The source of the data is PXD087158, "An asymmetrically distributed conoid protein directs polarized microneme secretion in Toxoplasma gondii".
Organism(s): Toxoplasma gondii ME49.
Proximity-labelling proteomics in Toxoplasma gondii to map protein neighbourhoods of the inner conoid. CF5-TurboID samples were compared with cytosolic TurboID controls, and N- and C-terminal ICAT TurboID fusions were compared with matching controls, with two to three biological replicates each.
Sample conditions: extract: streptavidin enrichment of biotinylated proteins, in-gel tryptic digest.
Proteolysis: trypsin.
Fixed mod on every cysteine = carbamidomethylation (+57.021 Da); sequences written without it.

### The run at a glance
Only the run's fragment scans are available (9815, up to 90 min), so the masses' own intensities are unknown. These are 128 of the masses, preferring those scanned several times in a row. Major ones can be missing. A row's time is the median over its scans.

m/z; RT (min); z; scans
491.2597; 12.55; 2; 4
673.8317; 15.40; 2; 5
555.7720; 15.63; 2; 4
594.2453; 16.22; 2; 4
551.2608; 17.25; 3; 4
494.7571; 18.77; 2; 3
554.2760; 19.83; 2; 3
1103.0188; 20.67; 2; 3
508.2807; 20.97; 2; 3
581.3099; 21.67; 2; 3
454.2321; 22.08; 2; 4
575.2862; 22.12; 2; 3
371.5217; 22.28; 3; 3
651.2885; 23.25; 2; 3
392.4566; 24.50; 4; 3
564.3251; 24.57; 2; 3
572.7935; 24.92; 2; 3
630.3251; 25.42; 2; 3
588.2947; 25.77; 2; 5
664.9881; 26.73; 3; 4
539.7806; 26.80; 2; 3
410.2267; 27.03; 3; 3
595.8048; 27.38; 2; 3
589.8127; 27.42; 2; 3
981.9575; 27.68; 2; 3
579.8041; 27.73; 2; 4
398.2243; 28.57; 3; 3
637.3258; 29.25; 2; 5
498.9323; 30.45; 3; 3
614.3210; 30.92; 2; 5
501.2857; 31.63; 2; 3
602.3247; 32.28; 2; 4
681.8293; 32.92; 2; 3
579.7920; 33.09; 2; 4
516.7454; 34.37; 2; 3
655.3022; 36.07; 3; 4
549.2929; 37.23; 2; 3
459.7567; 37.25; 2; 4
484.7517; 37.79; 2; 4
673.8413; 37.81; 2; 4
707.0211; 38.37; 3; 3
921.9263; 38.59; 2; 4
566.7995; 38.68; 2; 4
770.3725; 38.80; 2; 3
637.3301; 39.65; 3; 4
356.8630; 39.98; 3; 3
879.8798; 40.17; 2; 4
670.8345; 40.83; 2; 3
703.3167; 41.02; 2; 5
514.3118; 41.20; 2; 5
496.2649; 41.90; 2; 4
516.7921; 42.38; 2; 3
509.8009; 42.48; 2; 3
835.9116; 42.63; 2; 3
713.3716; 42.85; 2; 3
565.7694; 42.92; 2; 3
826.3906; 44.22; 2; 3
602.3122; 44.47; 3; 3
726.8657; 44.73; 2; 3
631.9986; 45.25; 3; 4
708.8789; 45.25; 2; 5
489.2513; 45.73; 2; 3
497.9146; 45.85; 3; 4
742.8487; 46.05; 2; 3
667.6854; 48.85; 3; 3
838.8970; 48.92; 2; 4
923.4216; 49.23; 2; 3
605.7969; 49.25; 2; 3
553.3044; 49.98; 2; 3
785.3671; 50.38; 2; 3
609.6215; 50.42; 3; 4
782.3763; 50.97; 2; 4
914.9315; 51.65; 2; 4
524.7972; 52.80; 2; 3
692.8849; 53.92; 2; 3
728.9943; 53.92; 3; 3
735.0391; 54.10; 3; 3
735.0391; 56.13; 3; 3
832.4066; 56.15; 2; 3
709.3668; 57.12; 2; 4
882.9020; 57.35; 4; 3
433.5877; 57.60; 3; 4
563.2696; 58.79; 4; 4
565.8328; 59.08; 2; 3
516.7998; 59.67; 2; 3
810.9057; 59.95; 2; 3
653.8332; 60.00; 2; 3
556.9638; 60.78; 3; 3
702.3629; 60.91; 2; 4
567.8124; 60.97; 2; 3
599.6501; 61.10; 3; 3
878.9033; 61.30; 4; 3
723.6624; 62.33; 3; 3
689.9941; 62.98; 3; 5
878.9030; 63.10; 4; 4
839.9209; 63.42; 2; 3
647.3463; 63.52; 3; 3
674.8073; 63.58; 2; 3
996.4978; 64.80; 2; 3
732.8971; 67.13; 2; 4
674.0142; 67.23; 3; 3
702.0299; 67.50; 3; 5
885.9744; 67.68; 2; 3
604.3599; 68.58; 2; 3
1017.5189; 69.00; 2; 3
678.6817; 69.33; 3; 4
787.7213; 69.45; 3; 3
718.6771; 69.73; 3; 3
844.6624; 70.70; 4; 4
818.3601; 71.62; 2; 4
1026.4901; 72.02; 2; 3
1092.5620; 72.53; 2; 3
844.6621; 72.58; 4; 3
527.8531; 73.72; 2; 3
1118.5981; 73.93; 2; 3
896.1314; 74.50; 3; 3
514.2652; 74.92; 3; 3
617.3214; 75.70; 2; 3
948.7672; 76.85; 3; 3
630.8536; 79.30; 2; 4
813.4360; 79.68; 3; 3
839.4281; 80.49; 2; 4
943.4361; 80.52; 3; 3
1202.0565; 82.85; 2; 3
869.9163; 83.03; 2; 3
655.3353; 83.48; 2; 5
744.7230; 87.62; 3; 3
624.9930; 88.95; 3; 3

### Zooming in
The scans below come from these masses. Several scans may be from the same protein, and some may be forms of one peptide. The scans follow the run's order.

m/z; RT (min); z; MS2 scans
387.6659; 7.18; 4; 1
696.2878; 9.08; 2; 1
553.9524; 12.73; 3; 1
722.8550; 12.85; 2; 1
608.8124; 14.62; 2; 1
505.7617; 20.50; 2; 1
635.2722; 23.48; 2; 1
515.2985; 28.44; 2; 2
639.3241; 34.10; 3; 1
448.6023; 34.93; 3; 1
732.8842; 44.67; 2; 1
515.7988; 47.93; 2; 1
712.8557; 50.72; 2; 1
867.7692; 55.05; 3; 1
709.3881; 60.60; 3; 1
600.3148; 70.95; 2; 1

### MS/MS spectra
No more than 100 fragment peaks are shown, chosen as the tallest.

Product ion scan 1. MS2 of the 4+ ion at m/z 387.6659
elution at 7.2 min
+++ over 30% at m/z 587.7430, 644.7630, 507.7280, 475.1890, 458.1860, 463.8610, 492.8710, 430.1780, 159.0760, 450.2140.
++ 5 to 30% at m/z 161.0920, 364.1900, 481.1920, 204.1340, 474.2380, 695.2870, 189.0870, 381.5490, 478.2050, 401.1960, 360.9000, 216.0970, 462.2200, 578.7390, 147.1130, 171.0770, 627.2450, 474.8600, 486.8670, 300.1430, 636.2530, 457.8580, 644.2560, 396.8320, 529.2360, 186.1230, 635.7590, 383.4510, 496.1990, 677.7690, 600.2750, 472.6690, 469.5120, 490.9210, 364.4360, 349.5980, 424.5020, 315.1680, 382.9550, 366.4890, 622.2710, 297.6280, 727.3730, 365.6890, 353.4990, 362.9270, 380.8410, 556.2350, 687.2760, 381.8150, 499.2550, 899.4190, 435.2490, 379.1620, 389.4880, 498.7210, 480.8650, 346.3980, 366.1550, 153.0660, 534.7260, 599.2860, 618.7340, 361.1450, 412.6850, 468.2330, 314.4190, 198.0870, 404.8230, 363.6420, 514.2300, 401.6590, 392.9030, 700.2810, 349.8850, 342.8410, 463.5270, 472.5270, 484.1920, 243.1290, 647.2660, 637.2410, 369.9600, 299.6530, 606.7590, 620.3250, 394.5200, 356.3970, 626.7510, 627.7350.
Peptide: ASTNCDGDKHEEGK
Certainty: confident, 99%
Protein: AP2 domain transcription factor AP2IV-5 (AP2IV5, A0A125YK17)
Identified fragments:
y1: 147.1130
y2: 204.1340
y4: 462.2200
y5++: 300.1430
y6: 727.3730
y6++: 364.1900
y6+++: 243.1290
y8: 899.4190
y8++: 450.2140
y9++: 507.7280
y10++: 587.7430
y11++: 644.7630
y11+++: 430.1780
y12++: 695.2870
y12+++: 463.8610
y13+++: 492.8710
b2: 159.0760
b9++: 475.1890
y2-H2O: 186.1230
y3-H2O: 315.1680
y9-H2O++: 498.7210
y10-H2O++: 578.7390
y11-H2O++: 635.7590
y11-NH3++: 636.2530
int ST-CO: 161.0920
int ST-H2O: 171.0770
int ST: 189.0870
int TN-H2O: 198.0870
int TN: 216.0970

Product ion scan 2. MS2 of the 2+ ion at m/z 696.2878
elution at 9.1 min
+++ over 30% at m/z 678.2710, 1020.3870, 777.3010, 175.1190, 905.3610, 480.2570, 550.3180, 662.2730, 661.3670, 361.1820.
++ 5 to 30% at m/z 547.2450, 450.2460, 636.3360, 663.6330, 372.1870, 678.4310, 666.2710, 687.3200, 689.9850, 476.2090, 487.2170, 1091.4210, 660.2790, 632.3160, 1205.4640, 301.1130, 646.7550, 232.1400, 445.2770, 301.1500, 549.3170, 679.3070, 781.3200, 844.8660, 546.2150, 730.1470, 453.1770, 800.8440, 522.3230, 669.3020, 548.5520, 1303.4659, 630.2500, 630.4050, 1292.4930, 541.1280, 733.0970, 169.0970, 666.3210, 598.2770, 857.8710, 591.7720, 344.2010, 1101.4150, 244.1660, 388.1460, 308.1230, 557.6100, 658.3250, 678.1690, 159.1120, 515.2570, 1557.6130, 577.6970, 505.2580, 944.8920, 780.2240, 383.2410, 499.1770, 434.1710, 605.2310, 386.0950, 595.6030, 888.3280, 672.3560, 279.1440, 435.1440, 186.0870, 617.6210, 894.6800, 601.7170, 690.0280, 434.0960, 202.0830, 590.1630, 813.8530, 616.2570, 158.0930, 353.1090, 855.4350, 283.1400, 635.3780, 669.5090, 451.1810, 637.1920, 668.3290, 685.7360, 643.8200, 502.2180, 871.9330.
Peptide: VSNADQDDADEGR
Certainty: confident, 99%
Protein: AP2 domain transcription factor AP2IV-5 (AP2IV5, A0A125YK17)
Identified fragments:
y1: 175.1190
y2: 232.1400
y3: 361.1820
y4: 476.2090
y5: 547.2450
y6: 662.2730
y7: 777.3010
y8: 905.3610
y8++: 453.1770
y9: 1020.3870
y10: 1091.4210
y10++: 546.2150
y11: 1205.4640
y12: 1292.4930
y12++: 646.7550
b3: 301.1500
b4: 372.1870
b5: 487.2170
y1-NH3: 158.0930
y8-NH3: 888.3280
b2-H2O: 169.0970
b3-H2O: 283.1400
a2: 159.1120
int NAD: 301.1130
int SNAD: 388.1460

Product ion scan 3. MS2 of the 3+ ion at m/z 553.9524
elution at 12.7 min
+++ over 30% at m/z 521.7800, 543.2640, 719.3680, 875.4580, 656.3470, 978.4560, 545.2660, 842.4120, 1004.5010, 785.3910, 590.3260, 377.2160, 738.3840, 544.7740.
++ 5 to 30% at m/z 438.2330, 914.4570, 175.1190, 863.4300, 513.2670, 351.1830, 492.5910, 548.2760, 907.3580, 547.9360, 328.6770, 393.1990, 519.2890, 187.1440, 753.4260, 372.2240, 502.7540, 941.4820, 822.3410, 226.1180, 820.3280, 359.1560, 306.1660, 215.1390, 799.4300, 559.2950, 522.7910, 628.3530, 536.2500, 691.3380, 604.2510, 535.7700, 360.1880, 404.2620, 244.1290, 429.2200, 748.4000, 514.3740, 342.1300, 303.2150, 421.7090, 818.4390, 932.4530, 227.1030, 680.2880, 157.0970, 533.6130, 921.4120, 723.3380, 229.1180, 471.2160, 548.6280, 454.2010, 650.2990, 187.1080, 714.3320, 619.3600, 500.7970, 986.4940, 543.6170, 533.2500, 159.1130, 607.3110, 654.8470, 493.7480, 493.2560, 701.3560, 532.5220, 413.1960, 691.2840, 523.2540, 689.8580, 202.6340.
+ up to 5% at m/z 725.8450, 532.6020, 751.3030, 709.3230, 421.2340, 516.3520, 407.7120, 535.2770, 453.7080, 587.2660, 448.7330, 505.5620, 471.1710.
Peptide: RAGGSNIEGVEADTKR
Certainty: confident, 99%
Protein: AP2 domain transcription factor AP2IV-5 (AP2IV5, A0A125YK17)
Identified fragments:
y1: 175.1190
y2: 303.2150
y3: 404.2620
y3++: 202.6340
y4: 519.2890
y5: 590.3260
y6: 719.3680
y6++: 360.1880
y7: 818.4390
y8: 875.4580
y8++: 438.2330
y9: 1004.5010
y9++: 502.7540
y10++: 559.2950
b5: 429.2200
b6: 543.2640
b7: 656.3470
b7++: 328.6770
b8: 785.3910
b8++: 393.1990
b9: 842.4120
b9++: 421.7090
b10: 941.4820
b11++: 535.7700
y6-H2O: 701.3560
y6-H2O++: 351.1830
y9-H2O: 986.4940
y9-H2O++: 493.7480
y11-H2O++: 607.3110
b9-NH3++: 413.1960
a7: 628.3530
precursor-NH3+++: 548.2760
int GV: 157.0970
int VE: 229.1180

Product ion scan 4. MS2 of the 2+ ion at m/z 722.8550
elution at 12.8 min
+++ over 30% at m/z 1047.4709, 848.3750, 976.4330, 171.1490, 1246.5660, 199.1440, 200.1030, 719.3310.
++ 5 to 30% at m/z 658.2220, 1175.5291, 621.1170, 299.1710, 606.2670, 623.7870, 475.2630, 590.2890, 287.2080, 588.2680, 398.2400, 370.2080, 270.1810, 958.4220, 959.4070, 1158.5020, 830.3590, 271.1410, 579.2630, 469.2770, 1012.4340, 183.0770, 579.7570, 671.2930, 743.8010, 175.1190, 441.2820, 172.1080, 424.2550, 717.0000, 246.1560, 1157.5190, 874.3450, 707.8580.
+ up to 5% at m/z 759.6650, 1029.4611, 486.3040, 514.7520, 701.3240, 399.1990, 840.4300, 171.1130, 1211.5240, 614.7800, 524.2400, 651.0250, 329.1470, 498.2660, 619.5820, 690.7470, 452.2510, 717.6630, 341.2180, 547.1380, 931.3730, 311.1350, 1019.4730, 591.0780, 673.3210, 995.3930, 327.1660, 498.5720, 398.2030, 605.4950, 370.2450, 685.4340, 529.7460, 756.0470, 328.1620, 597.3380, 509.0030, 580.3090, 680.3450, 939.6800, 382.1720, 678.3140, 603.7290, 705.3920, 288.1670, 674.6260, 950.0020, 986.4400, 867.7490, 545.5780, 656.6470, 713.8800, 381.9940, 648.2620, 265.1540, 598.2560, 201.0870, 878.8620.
Peptide: VVAQAQEEDTQAR
Certainty: confident, 99%
Protein: AP2 domain transcription factor AP2IV-5 (AP2IV5, A0A125YK17)
Identified fragments:
y1: 175.1190
y2: 246.1560
y4: 475.2630
y5: 590.2890
y6: 719.3310
y7: 848.3750
y8: 976.4330
y9: 1047.4709
y9++: 524.2400
y10: 1175.5291
y10++: 588.2680
y11: 1246.5660
y11++: 623.7870
y12++: 673.3210
b2: 199.1440
b3: 270.1810
b4: 398.2400
b5: 469.2770
b6: 597.3380
y6-H2O: 701.3240
y7-H2O: 830.3590
y8-H2O: 958.4220
y8-NH3: 959.4070
y9-H2O: 1029.4611
y10-H2O: 1157.5190
y10-NH3: 1158.5020
y10-H2O++: 579.2630
y10-NH3++: 579.7570
y11-H2O++: 614.7800
b5-NH3: 452.2510
b6-NH3: 580.3090
a2: 171.1490
a4: 370.2450
a5: 441.2820
int VA: 171.1130
int AQ-CO: 172.1080
int AQ: 200.1030
int AQA: 271.1410
int VAQ: 299.1710
int AQE-H2O: 311.1350
int QAQ: 328.1620
int AQE: 329.1470
int VAQA: 370.2080
int AQAQ: 399.1990

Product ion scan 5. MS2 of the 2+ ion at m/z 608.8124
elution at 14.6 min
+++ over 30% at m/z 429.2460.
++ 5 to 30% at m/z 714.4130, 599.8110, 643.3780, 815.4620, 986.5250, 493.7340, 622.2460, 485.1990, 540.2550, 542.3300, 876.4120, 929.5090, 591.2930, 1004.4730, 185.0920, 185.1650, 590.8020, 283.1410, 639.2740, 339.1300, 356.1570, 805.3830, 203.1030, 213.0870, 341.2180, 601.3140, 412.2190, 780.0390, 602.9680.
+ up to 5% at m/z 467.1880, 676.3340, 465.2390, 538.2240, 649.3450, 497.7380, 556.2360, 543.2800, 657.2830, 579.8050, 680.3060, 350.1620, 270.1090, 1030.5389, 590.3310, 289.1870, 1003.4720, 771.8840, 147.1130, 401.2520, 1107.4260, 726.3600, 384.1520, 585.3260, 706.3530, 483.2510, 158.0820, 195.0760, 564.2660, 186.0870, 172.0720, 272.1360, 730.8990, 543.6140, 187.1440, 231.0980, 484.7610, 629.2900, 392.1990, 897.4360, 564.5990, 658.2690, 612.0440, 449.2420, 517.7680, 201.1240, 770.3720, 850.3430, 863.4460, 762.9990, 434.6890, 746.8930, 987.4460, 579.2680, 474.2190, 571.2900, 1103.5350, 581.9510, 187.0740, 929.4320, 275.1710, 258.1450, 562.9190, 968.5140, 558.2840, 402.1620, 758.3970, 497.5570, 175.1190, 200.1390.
Peptide: ETGNTATIPGQK
Certainty: confident, 99%
Protein: AP2 domain transcription factor AP2IV-5 (AP2IV5, A0A125YK17)
Identified fragments:
y1: 147.1130
y2: 275.1710
y4: 429.2460
y5: 542.3300
y6: 643.3780
y7: 714.4130
y8: 815.4620
y9: 929.5090
y10: 986.5250
b2: 231.0980
b4: 402.1620
y2-NH3: 258.1450
y4-NH3: 412.2190
y10-H2O: 968.5140
y10-H2O++: 484.7610
b2-H2O: 213.0870
b3-H2O: 270.1090
b4-H2O: 384.1520
b5-H2O: 485.1990
b6-H2O: 556.2360
b7-H2O: 657.2830
b7-NH3: 658.2690
b8-H2O: 770.3720
a2: 203.1030
precursor-H2O++: 599.8110
int GN: 172.0720
int GQ: 186.0870
int PGQ: 283.1410

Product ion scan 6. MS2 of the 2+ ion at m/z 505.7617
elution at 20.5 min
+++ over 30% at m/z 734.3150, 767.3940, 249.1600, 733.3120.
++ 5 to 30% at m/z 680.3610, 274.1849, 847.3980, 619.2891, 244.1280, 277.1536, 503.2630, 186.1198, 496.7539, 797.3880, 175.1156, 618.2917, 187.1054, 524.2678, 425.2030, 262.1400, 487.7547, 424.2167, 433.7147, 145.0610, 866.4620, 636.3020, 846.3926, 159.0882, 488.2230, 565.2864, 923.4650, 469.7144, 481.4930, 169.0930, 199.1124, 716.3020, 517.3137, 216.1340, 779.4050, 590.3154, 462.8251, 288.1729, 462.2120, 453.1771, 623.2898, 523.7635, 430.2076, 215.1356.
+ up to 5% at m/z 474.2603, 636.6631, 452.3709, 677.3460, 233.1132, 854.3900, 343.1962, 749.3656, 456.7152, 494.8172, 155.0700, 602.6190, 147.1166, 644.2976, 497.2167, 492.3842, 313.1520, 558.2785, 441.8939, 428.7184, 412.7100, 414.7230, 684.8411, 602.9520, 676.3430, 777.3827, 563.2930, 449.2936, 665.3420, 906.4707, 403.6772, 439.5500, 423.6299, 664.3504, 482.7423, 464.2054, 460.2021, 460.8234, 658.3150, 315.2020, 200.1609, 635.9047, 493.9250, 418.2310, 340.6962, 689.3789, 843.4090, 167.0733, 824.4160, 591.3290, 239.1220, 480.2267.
Peptide: SGVSGVVYDK
Certainty: confident, 99%
Protein: AP2 domain transcription factor AP2IV-5 (AP2IV5, A0A125YK17)
Identified fragments:
y2: 262.1400
y3: 425.2030
y4: 524.2678
y6: 680.3610
y7: 767.3940
y8: 866.4620
b2: 145.0610
b3: 244.1280
b4-H2O: 313.1520
b9-H2O: 846.3926
a3: 216.1340
precursor-H2O++: 496.7539
int VSGV: 343.1962

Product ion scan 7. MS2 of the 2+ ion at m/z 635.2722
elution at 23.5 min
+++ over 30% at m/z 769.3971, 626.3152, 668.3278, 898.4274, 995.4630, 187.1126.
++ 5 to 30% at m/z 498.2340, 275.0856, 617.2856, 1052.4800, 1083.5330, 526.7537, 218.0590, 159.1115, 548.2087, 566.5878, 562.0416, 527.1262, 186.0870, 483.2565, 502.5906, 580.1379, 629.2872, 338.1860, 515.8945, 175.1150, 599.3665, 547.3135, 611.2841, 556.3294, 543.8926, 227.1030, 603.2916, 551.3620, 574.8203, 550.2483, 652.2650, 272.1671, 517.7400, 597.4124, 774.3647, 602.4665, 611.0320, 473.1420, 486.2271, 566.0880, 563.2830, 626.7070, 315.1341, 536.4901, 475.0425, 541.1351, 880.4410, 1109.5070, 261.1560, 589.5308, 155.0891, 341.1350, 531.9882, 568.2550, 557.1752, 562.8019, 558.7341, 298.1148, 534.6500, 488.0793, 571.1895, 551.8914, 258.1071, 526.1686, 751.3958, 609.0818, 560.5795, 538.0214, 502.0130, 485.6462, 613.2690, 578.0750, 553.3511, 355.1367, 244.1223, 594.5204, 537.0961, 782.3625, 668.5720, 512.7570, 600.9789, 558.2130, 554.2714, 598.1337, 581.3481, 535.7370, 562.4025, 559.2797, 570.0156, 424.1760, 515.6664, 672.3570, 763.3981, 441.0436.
Peptide: CGGPETGCLYR
Certainty: confident, 99%
Protein: AP2 domain transcription factor AP2IV-5 (AP2IV5, A0A125YK17)
Identified fragments:
y2: 338.1860
y5: 668.3278
y8: 995.4630
y8++: 498.2340
y9: 1052.4800
y9++: 526.7537
y10: 1109.5070
b2: 218.0590
b3: 275.0856
y9-H2O++: 517.7400

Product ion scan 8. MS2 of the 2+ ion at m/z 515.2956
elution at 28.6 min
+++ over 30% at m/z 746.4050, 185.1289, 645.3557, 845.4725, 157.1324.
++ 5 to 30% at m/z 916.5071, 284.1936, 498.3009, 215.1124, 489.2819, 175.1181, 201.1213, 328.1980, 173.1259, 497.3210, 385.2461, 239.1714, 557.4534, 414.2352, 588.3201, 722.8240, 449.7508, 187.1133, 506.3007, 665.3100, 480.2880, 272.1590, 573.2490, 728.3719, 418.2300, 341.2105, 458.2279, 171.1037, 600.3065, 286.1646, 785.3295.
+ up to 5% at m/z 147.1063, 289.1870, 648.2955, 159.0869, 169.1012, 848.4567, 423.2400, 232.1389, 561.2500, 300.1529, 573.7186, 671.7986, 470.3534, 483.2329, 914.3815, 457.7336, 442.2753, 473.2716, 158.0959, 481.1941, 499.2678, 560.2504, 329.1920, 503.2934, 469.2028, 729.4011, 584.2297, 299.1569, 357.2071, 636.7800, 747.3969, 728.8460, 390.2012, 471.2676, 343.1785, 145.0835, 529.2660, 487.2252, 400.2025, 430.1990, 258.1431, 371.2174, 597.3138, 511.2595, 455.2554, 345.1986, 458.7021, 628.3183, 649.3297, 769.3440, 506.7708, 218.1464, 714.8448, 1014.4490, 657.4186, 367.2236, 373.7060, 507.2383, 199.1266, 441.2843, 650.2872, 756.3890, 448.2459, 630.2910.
Peptide: no confident match
Part of the spectrum fits: LAVTGVAEAAK (2+, m/z 515.30): b2 185.1289, y3 289.1870, b4 385.2461, y4 418.2300, y7 645.3557, y8 746.4050, y9 845.4725, y10 916.5071

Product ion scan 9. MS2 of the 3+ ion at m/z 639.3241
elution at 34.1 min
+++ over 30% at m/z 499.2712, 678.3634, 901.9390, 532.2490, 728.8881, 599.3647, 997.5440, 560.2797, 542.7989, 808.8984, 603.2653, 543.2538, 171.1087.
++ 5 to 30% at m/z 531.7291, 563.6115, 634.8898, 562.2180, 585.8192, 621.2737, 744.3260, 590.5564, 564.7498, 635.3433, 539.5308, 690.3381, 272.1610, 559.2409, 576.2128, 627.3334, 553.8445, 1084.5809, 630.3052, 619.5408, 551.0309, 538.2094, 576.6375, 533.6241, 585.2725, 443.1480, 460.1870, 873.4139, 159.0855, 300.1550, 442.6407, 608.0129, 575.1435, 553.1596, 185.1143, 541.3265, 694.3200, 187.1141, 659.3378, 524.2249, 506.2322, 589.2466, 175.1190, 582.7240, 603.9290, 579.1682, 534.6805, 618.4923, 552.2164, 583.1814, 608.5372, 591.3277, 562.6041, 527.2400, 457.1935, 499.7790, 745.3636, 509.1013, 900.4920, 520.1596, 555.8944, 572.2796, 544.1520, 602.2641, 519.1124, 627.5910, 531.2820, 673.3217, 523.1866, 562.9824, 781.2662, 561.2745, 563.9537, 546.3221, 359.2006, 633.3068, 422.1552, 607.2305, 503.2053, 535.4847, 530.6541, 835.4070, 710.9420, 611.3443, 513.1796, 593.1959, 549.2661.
Peptide: LGECTSALSPPLKDGGASR
Certainty: confident, 99%
Protein: AP2 domain transcription factor AP2IV-5 (AP2IV5, A0A125YK17)
Identified fragments:
y1: 175.1190
y9: 900.4920
y10: 997.5440
y10++: 499.2712
y11: 1084.5809
y11++: 542.7989
y14++: 678.3634
y15++: 728.8881
y16++: 808.8984
y17++: 873.4139
y18++: 901.9390
b3: 300.1550
b4: 460.1870
y7-NH3: 673.3217
a3: 272.1610
precursor-H2O+++: 633.3068

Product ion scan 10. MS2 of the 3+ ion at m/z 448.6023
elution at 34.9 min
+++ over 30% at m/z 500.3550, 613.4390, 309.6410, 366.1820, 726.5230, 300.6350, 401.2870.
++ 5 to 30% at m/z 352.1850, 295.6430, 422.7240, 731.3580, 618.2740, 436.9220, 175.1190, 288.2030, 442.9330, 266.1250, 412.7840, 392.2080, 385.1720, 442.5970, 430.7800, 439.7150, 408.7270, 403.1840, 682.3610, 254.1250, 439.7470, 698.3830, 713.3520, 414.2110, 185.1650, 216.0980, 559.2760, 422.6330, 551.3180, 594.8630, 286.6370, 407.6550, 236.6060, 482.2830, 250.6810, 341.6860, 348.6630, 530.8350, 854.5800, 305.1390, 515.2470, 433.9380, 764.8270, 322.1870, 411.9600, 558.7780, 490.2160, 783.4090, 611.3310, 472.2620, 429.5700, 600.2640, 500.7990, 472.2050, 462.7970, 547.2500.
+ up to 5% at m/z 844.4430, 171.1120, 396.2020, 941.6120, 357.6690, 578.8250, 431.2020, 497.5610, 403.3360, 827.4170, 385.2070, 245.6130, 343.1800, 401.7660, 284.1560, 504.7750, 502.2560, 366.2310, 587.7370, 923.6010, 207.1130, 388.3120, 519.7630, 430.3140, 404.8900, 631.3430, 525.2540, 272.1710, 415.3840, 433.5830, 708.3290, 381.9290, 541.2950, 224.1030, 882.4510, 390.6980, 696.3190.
Peptide: HQHSQLLVLLR
Certainty: confident, 99%
Protein: AP2 domain transcription factor AP2IV-5 (AP2IV5, A0A125YK17)
Identified fragments:
y1: 175.1190
y2: 288.2030
y3: 401.2870
y4: 500.3550
y4++: 250.6810
y5: 613.4390
y6: 726.5230
y7: 854.5800
y8: 941.6120
b2: 266.1250
b3: 403.1840
b4: 490.2160
b4++: 245.6130
b5: 618.2740
b5++: 309.6410
b6: 731.3580
b6++: 366.1820
b7: 844.4430
b7++: 422.7240
b8++: 472.2620
y8-H2O: 923.6010
y8-NH3++: 462.7970
y9-H2O++: 530.8350
y10-H2O++: 594.8630
b3-H2O: 385.1720
b4-H2O: 472.2050
b4-H2O++: 236.6060
b5-H2O: 600.2640
b5-H2O++: 300.6350
b6-H2O: 713.3520
b6-NH3++: 357.6690
b7-NH3: 827.4170
b7-NH3++: 414.2110
precursor-H2O+++: 442.5970
int SQ: 216.0980
precursor-H2O+++ M+1: 442.9330

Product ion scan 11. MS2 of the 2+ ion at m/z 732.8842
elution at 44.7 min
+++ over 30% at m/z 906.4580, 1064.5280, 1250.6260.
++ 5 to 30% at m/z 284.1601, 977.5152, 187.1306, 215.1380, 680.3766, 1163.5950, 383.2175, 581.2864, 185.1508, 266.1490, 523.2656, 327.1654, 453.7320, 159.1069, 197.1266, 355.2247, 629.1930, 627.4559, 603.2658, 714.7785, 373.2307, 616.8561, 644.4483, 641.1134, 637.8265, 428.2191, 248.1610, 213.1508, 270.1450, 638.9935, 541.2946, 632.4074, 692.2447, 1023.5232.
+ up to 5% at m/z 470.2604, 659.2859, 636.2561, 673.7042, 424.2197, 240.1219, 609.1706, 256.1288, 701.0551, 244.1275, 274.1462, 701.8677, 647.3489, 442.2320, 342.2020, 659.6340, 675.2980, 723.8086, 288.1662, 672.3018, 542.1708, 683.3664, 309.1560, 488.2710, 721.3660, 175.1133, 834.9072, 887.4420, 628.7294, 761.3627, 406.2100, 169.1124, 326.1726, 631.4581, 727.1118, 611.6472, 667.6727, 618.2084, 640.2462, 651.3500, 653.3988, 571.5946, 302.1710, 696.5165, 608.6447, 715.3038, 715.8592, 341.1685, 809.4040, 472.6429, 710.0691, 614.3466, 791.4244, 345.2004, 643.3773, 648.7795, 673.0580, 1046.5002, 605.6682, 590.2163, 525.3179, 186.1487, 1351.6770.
Peptide: LTSVSAPEVGFETK
Certainty: confident, 99%
Protein: AP2 domain transcription factor AP2IV-5 (AP2IV5, A0A125YK17)
Identified fragments:
y2: 248.1610
y7: 809.4040
y8: 906.4580
y8++: 453.7320
y10: 1064.5280
y11: 1163.5950
y12: 1250.6260
y13: 1351.6770
b2: 215.1380
b3: 302.1710
b5: 488.2710
b2-H2O: 197.1266
b3-H2O: 284.1601
b5-H2O: 470.2604
b6-H2O: 541.2946
int SAP: 256.1288
int PEV: 326.1726

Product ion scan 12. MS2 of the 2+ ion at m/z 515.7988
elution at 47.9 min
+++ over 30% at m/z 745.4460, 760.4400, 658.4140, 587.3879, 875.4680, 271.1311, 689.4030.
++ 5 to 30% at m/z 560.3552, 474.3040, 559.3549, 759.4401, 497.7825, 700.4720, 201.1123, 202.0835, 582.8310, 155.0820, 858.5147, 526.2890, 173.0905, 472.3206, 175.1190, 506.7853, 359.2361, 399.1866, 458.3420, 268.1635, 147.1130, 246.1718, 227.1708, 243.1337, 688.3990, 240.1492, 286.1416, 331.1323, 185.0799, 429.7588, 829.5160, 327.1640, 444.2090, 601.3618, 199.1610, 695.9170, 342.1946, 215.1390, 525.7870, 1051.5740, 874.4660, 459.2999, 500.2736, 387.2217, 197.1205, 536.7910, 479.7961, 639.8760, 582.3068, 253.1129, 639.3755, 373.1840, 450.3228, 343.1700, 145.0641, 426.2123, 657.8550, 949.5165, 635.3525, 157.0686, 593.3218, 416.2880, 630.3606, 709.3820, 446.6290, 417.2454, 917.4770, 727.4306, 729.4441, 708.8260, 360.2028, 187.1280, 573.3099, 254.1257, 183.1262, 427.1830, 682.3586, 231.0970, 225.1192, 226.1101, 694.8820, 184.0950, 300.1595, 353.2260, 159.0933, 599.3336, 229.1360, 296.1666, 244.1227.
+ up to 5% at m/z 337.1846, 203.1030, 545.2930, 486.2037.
Peptide: SNELISVLR
Certainty: probable, 90%
Protein: polynucleotide adenylyltransferase (TGME49_226080, S8EXJ5)
Identified fragments:
y1: 175.1190
y4: 474.3040
y5: 587.3879
y6: 700.4720
y7: 829.5160
b2: 202.0835
b4: 444.2090
b4-NH3: 427.1830

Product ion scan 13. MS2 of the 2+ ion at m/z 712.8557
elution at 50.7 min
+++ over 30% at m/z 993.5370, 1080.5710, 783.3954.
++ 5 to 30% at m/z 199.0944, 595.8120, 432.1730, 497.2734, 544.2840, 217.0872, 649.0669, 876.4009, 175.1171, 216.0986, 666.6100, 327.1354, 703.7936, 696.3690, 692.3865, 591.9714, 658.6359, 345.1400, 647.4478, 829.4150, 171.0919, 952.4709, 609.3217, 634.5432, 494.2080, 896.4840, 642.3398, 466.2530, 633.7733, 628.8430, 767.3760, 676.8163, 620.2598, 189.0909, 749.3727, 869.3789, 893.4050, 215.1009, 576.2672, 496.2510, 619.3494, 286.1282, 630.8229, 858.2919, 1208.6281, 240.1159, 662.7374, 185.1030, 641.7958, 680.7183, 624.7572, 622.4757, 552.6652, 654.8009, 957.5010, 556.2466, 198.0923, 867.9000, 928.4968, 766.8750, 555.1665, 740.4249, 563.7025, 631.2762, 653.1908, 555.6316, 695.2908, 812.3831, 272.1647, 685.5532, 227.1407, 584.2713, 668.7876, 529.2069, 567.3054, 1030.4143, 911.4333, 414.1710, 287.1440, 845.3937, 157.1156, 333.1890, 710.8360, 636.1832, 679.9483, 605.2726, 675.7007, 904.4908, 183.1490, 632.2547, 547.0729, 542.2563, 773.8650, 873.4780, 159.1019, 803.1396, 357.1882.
Peptide: DTQSPLSSLYASR
Certainty: confident, 99%
Protein: AP2 domain transcription factor AP2IV-5 (AP2IV5, A0A125YK17)
Identified fragments:
y1: 175.1171
y3: 333.1890
y4: 496.2510
y6: 696.3690
y7: 783.3954
y8: 896.4840
y9: 993.5370
y9++: 497.2734
y10: 1080.5710
y11: 1208.6281
b3: 345.1400
b4: 432.1730
y11-H2O++: 595.8120

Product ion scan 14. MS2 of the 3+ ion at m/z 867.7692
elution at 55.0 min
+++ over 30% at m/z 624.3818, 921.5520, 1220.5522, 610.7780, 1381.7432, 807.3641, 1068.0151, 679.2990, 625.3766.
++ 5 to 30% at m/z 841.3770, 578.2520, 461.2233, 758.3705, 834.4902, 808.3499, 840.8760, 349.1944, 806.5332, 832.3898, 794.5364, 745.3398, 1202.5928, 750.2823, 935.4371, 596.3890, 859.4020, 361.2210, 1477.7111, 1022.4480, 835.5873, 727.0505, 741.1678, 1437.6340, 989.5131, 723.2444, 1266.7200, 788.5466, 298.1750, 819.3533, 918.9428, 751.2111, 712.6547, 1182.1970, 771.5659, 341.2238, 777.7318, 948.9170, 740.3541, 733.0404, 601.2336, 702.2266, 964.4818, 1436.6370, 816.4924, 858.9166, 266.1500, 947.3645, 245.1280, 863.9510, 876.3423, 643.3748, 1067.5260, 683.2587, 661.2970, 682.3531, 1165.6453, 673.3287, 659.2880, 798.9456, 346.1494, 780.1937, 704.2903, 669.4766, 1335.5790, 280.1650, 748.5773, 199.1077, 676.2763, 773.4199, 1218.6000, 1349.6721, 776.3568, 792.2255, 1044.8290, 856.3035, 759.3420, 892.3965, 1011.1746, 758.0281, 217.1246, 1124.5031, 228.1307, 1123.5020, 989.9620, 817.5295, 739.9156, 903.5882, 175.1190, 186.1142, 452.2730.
Peptide: RLAPSVPLSPFTDPTSQGATGGDSSR
Certainty: confident, 99%
Protein: AP2 domain transcription factor AP2IV-5 (AP2IV5, A0A125YK17)
Identified fragments:
y1: 175.1190
y6: 578.2520
y7: 679.2990
y9: 807.3641
y11: 1022.4480
y12: 1123.5020
y13: 1220.5522
y13++: 610.7780
y14: 1335.5790
y15: 1436.6370
y17++: 840.8760
b6: 624.3818
b7++: 361.2210
b9: 921.5520
b12: 1266.7200
b13: 1381.7432
y14-H2O++: 659.2880
b9-H2O++: 452.2730
a6: 596.3890
int PLS-H2O: 280.1650
int PLS: 298.1750
y17++ M+1: 841.3770
y12 M+1: 1124.5031
y15 M+1: 1437.6340

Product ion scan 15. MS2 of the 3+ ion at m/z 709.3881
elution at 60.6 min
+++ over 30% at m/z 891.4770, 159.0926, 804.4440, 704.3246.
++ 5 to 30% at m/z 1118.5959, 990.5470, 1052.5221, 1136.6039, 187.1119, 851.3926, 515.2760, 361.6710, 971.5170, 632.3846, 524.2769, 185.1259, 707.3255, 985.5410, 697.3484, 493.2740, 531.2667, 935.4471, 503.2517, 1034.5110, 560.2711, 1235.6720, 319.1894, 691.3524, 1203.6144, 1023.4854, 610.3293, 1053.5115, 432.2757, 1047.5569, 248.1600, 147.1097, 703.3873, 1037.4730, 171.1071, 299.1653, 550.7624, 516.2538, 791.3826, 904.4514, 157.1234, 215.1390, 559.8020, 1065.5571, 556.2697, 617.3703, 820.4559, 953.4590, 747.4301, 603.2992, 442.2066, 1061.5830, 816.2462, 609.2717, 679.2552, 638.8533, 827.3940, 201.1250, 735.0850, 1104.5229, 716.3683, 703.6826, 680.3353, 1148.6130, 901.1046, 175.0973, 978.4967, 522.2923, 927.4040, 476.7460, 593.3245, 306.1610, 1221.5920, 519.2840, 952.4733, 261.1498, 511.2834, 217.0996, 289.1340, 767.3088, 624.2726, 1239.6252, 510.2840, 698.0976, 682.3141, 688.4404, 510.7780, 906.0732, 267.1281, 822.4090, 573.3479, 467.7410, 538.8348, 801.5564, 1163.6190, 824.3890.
Peptide: LANALSHIASSAVSGDSLLATK
Certainty: confident, 99%
Protein: AP2 domain transcription factor AP2IV-5 (AP2IV5, A0A125YK17)
Identified fragments:
y2: 248.1600
y4: 432.2757
y7: 747.4301
y8: 804.4440
y9: 891.4770
y10: 990.5470
y11: 1061.5830
y12: 1148.6130
y20++: 971.5170
b2: 185.1259
b8: 820.4559
b11: 1065.5571
b12: 1136.6039
b13: 1235.6720
y11-H2O++: 522.2923
b11-H2O: 1047.5569
b11-H2O++: 524.2769
b12-H2O: 1118.5959
b12-H2O++: 559.8020
precursor-H2O+++: 703.3873

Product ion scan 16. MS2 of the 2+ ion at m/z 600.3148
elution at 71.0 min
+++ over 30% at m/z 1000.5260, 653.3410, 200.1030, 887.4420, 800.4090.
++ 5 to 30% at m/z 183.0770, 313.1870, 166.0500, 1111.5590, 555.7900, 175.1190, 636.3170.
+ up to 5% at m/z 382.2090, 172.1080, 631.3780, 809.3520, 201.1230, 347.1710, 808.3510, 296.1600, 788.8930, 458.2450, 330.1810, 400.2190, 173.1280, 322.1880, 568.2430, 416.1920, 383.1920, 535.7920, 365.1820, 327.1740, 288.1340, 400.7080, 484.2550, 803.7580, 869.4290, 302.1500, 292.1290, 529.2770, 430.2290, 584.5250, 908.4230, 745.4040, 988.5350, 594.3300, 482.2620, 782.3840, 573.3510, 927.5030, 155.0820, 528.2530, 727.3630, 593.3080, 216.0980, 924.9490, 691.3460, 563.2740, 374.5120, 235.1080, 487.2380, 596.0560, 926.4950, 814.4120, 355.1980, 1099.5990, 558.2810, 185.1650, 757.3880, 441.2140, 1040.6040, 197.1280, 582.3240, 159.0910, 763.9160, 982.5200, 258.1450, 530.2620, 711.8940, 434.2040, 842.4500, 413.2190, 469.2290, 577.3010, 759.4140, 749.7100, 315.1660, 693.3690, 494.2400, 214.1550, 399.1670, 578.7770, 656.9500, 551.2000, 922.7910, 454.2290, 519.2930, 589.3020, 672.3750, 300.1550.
Peptide: AQLSFPSFFR
Certainty: confident, 99%
Protein: AP2 domain transcription factor AP2IV-5 (AP2IV5, A0A125YK17)
Identified fragments:
y1: 175.1190
y2: 322.1880
y5: 653.3410
y5++: 327.1740
y6: 800.4090
y6++: 400.7080
y7: 887.4420
y8: 1000.5260
b2: 200.1030
b3: 313.1870
b4: 400.2190
y5-NH3: 636.3170
y7-H2O: 869.4290
y8-H2O: 982.5200
y9-NH3: 1111.5590
y9-H2O++: 555.7900
b2-NH3: 183.0770
b3-NH3: 296.1600
b4-H2O: 382.2090
b4-NH3: 383.1920
b5-H2O: 529.2770
b5-NH3: 530.2620
a2: 172.1080
int LS-CO: 173.1280
int LS: 201.1230
int SF: 235.1080

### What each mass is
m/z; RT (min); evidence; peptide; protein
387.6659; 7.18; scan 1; ASTNCDGDKHEEGK; AP2IV5
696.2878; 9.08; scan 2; VSNADQDDADEGR; AP2IV5
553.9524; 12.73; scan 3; RAGGSNIEGVEADTKR; AP2IV5
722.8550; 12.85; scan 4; VVAQAQEEDTQAR; AP2IV5
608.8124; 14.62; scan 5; ETGNTATIPGQK; AP2IV5
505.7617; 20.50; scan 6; SGVSGVVYDK; AP2IV5
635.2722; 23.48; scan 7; CGGPETGCLYR; AP2IV5
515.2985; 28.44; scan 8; no label; -
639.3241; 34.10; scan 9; LGECTSALSPPLKDGGASR; AP2IV5
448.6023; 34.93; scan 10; HQHSQLLVLLR; AP2IV5
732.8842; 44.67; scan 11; LTSVSAPEVGFETK; AP2IV5
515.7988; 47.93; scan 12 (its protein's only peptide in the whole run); SNELISVLR; polynucleotide adenylyltransferase (S8EXJ5) (rests on one peptide)
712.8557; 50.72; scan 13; DTQSPLSSLYASR; AP2IV5
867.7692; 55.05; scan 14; RLAPSVPLSPFTDPTSQGATGGDSSR; AP2IV5
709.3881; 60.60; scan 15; LANALSHIASSAVSGDSLLATK; AP2IV5
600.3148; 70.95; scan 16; AQLSFPSFFR; AP2IV5

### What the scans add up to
- Scans 1, 2, 3, 4, 5, 6, 7, 9, 10, 11, 13, 14, 15 and 16: 14 peptides of AP2 domain transcription factor AP2IV-5 (AP2IV5, A0A125YK17). These scans cover residues 580-593, 749-758, 870-880, 933-945, 1042-1063, 1119-1132, 1307-1319, 1352-1380, 1562-1606, 1641-1661 and 1815-1826 of its 1966 residues.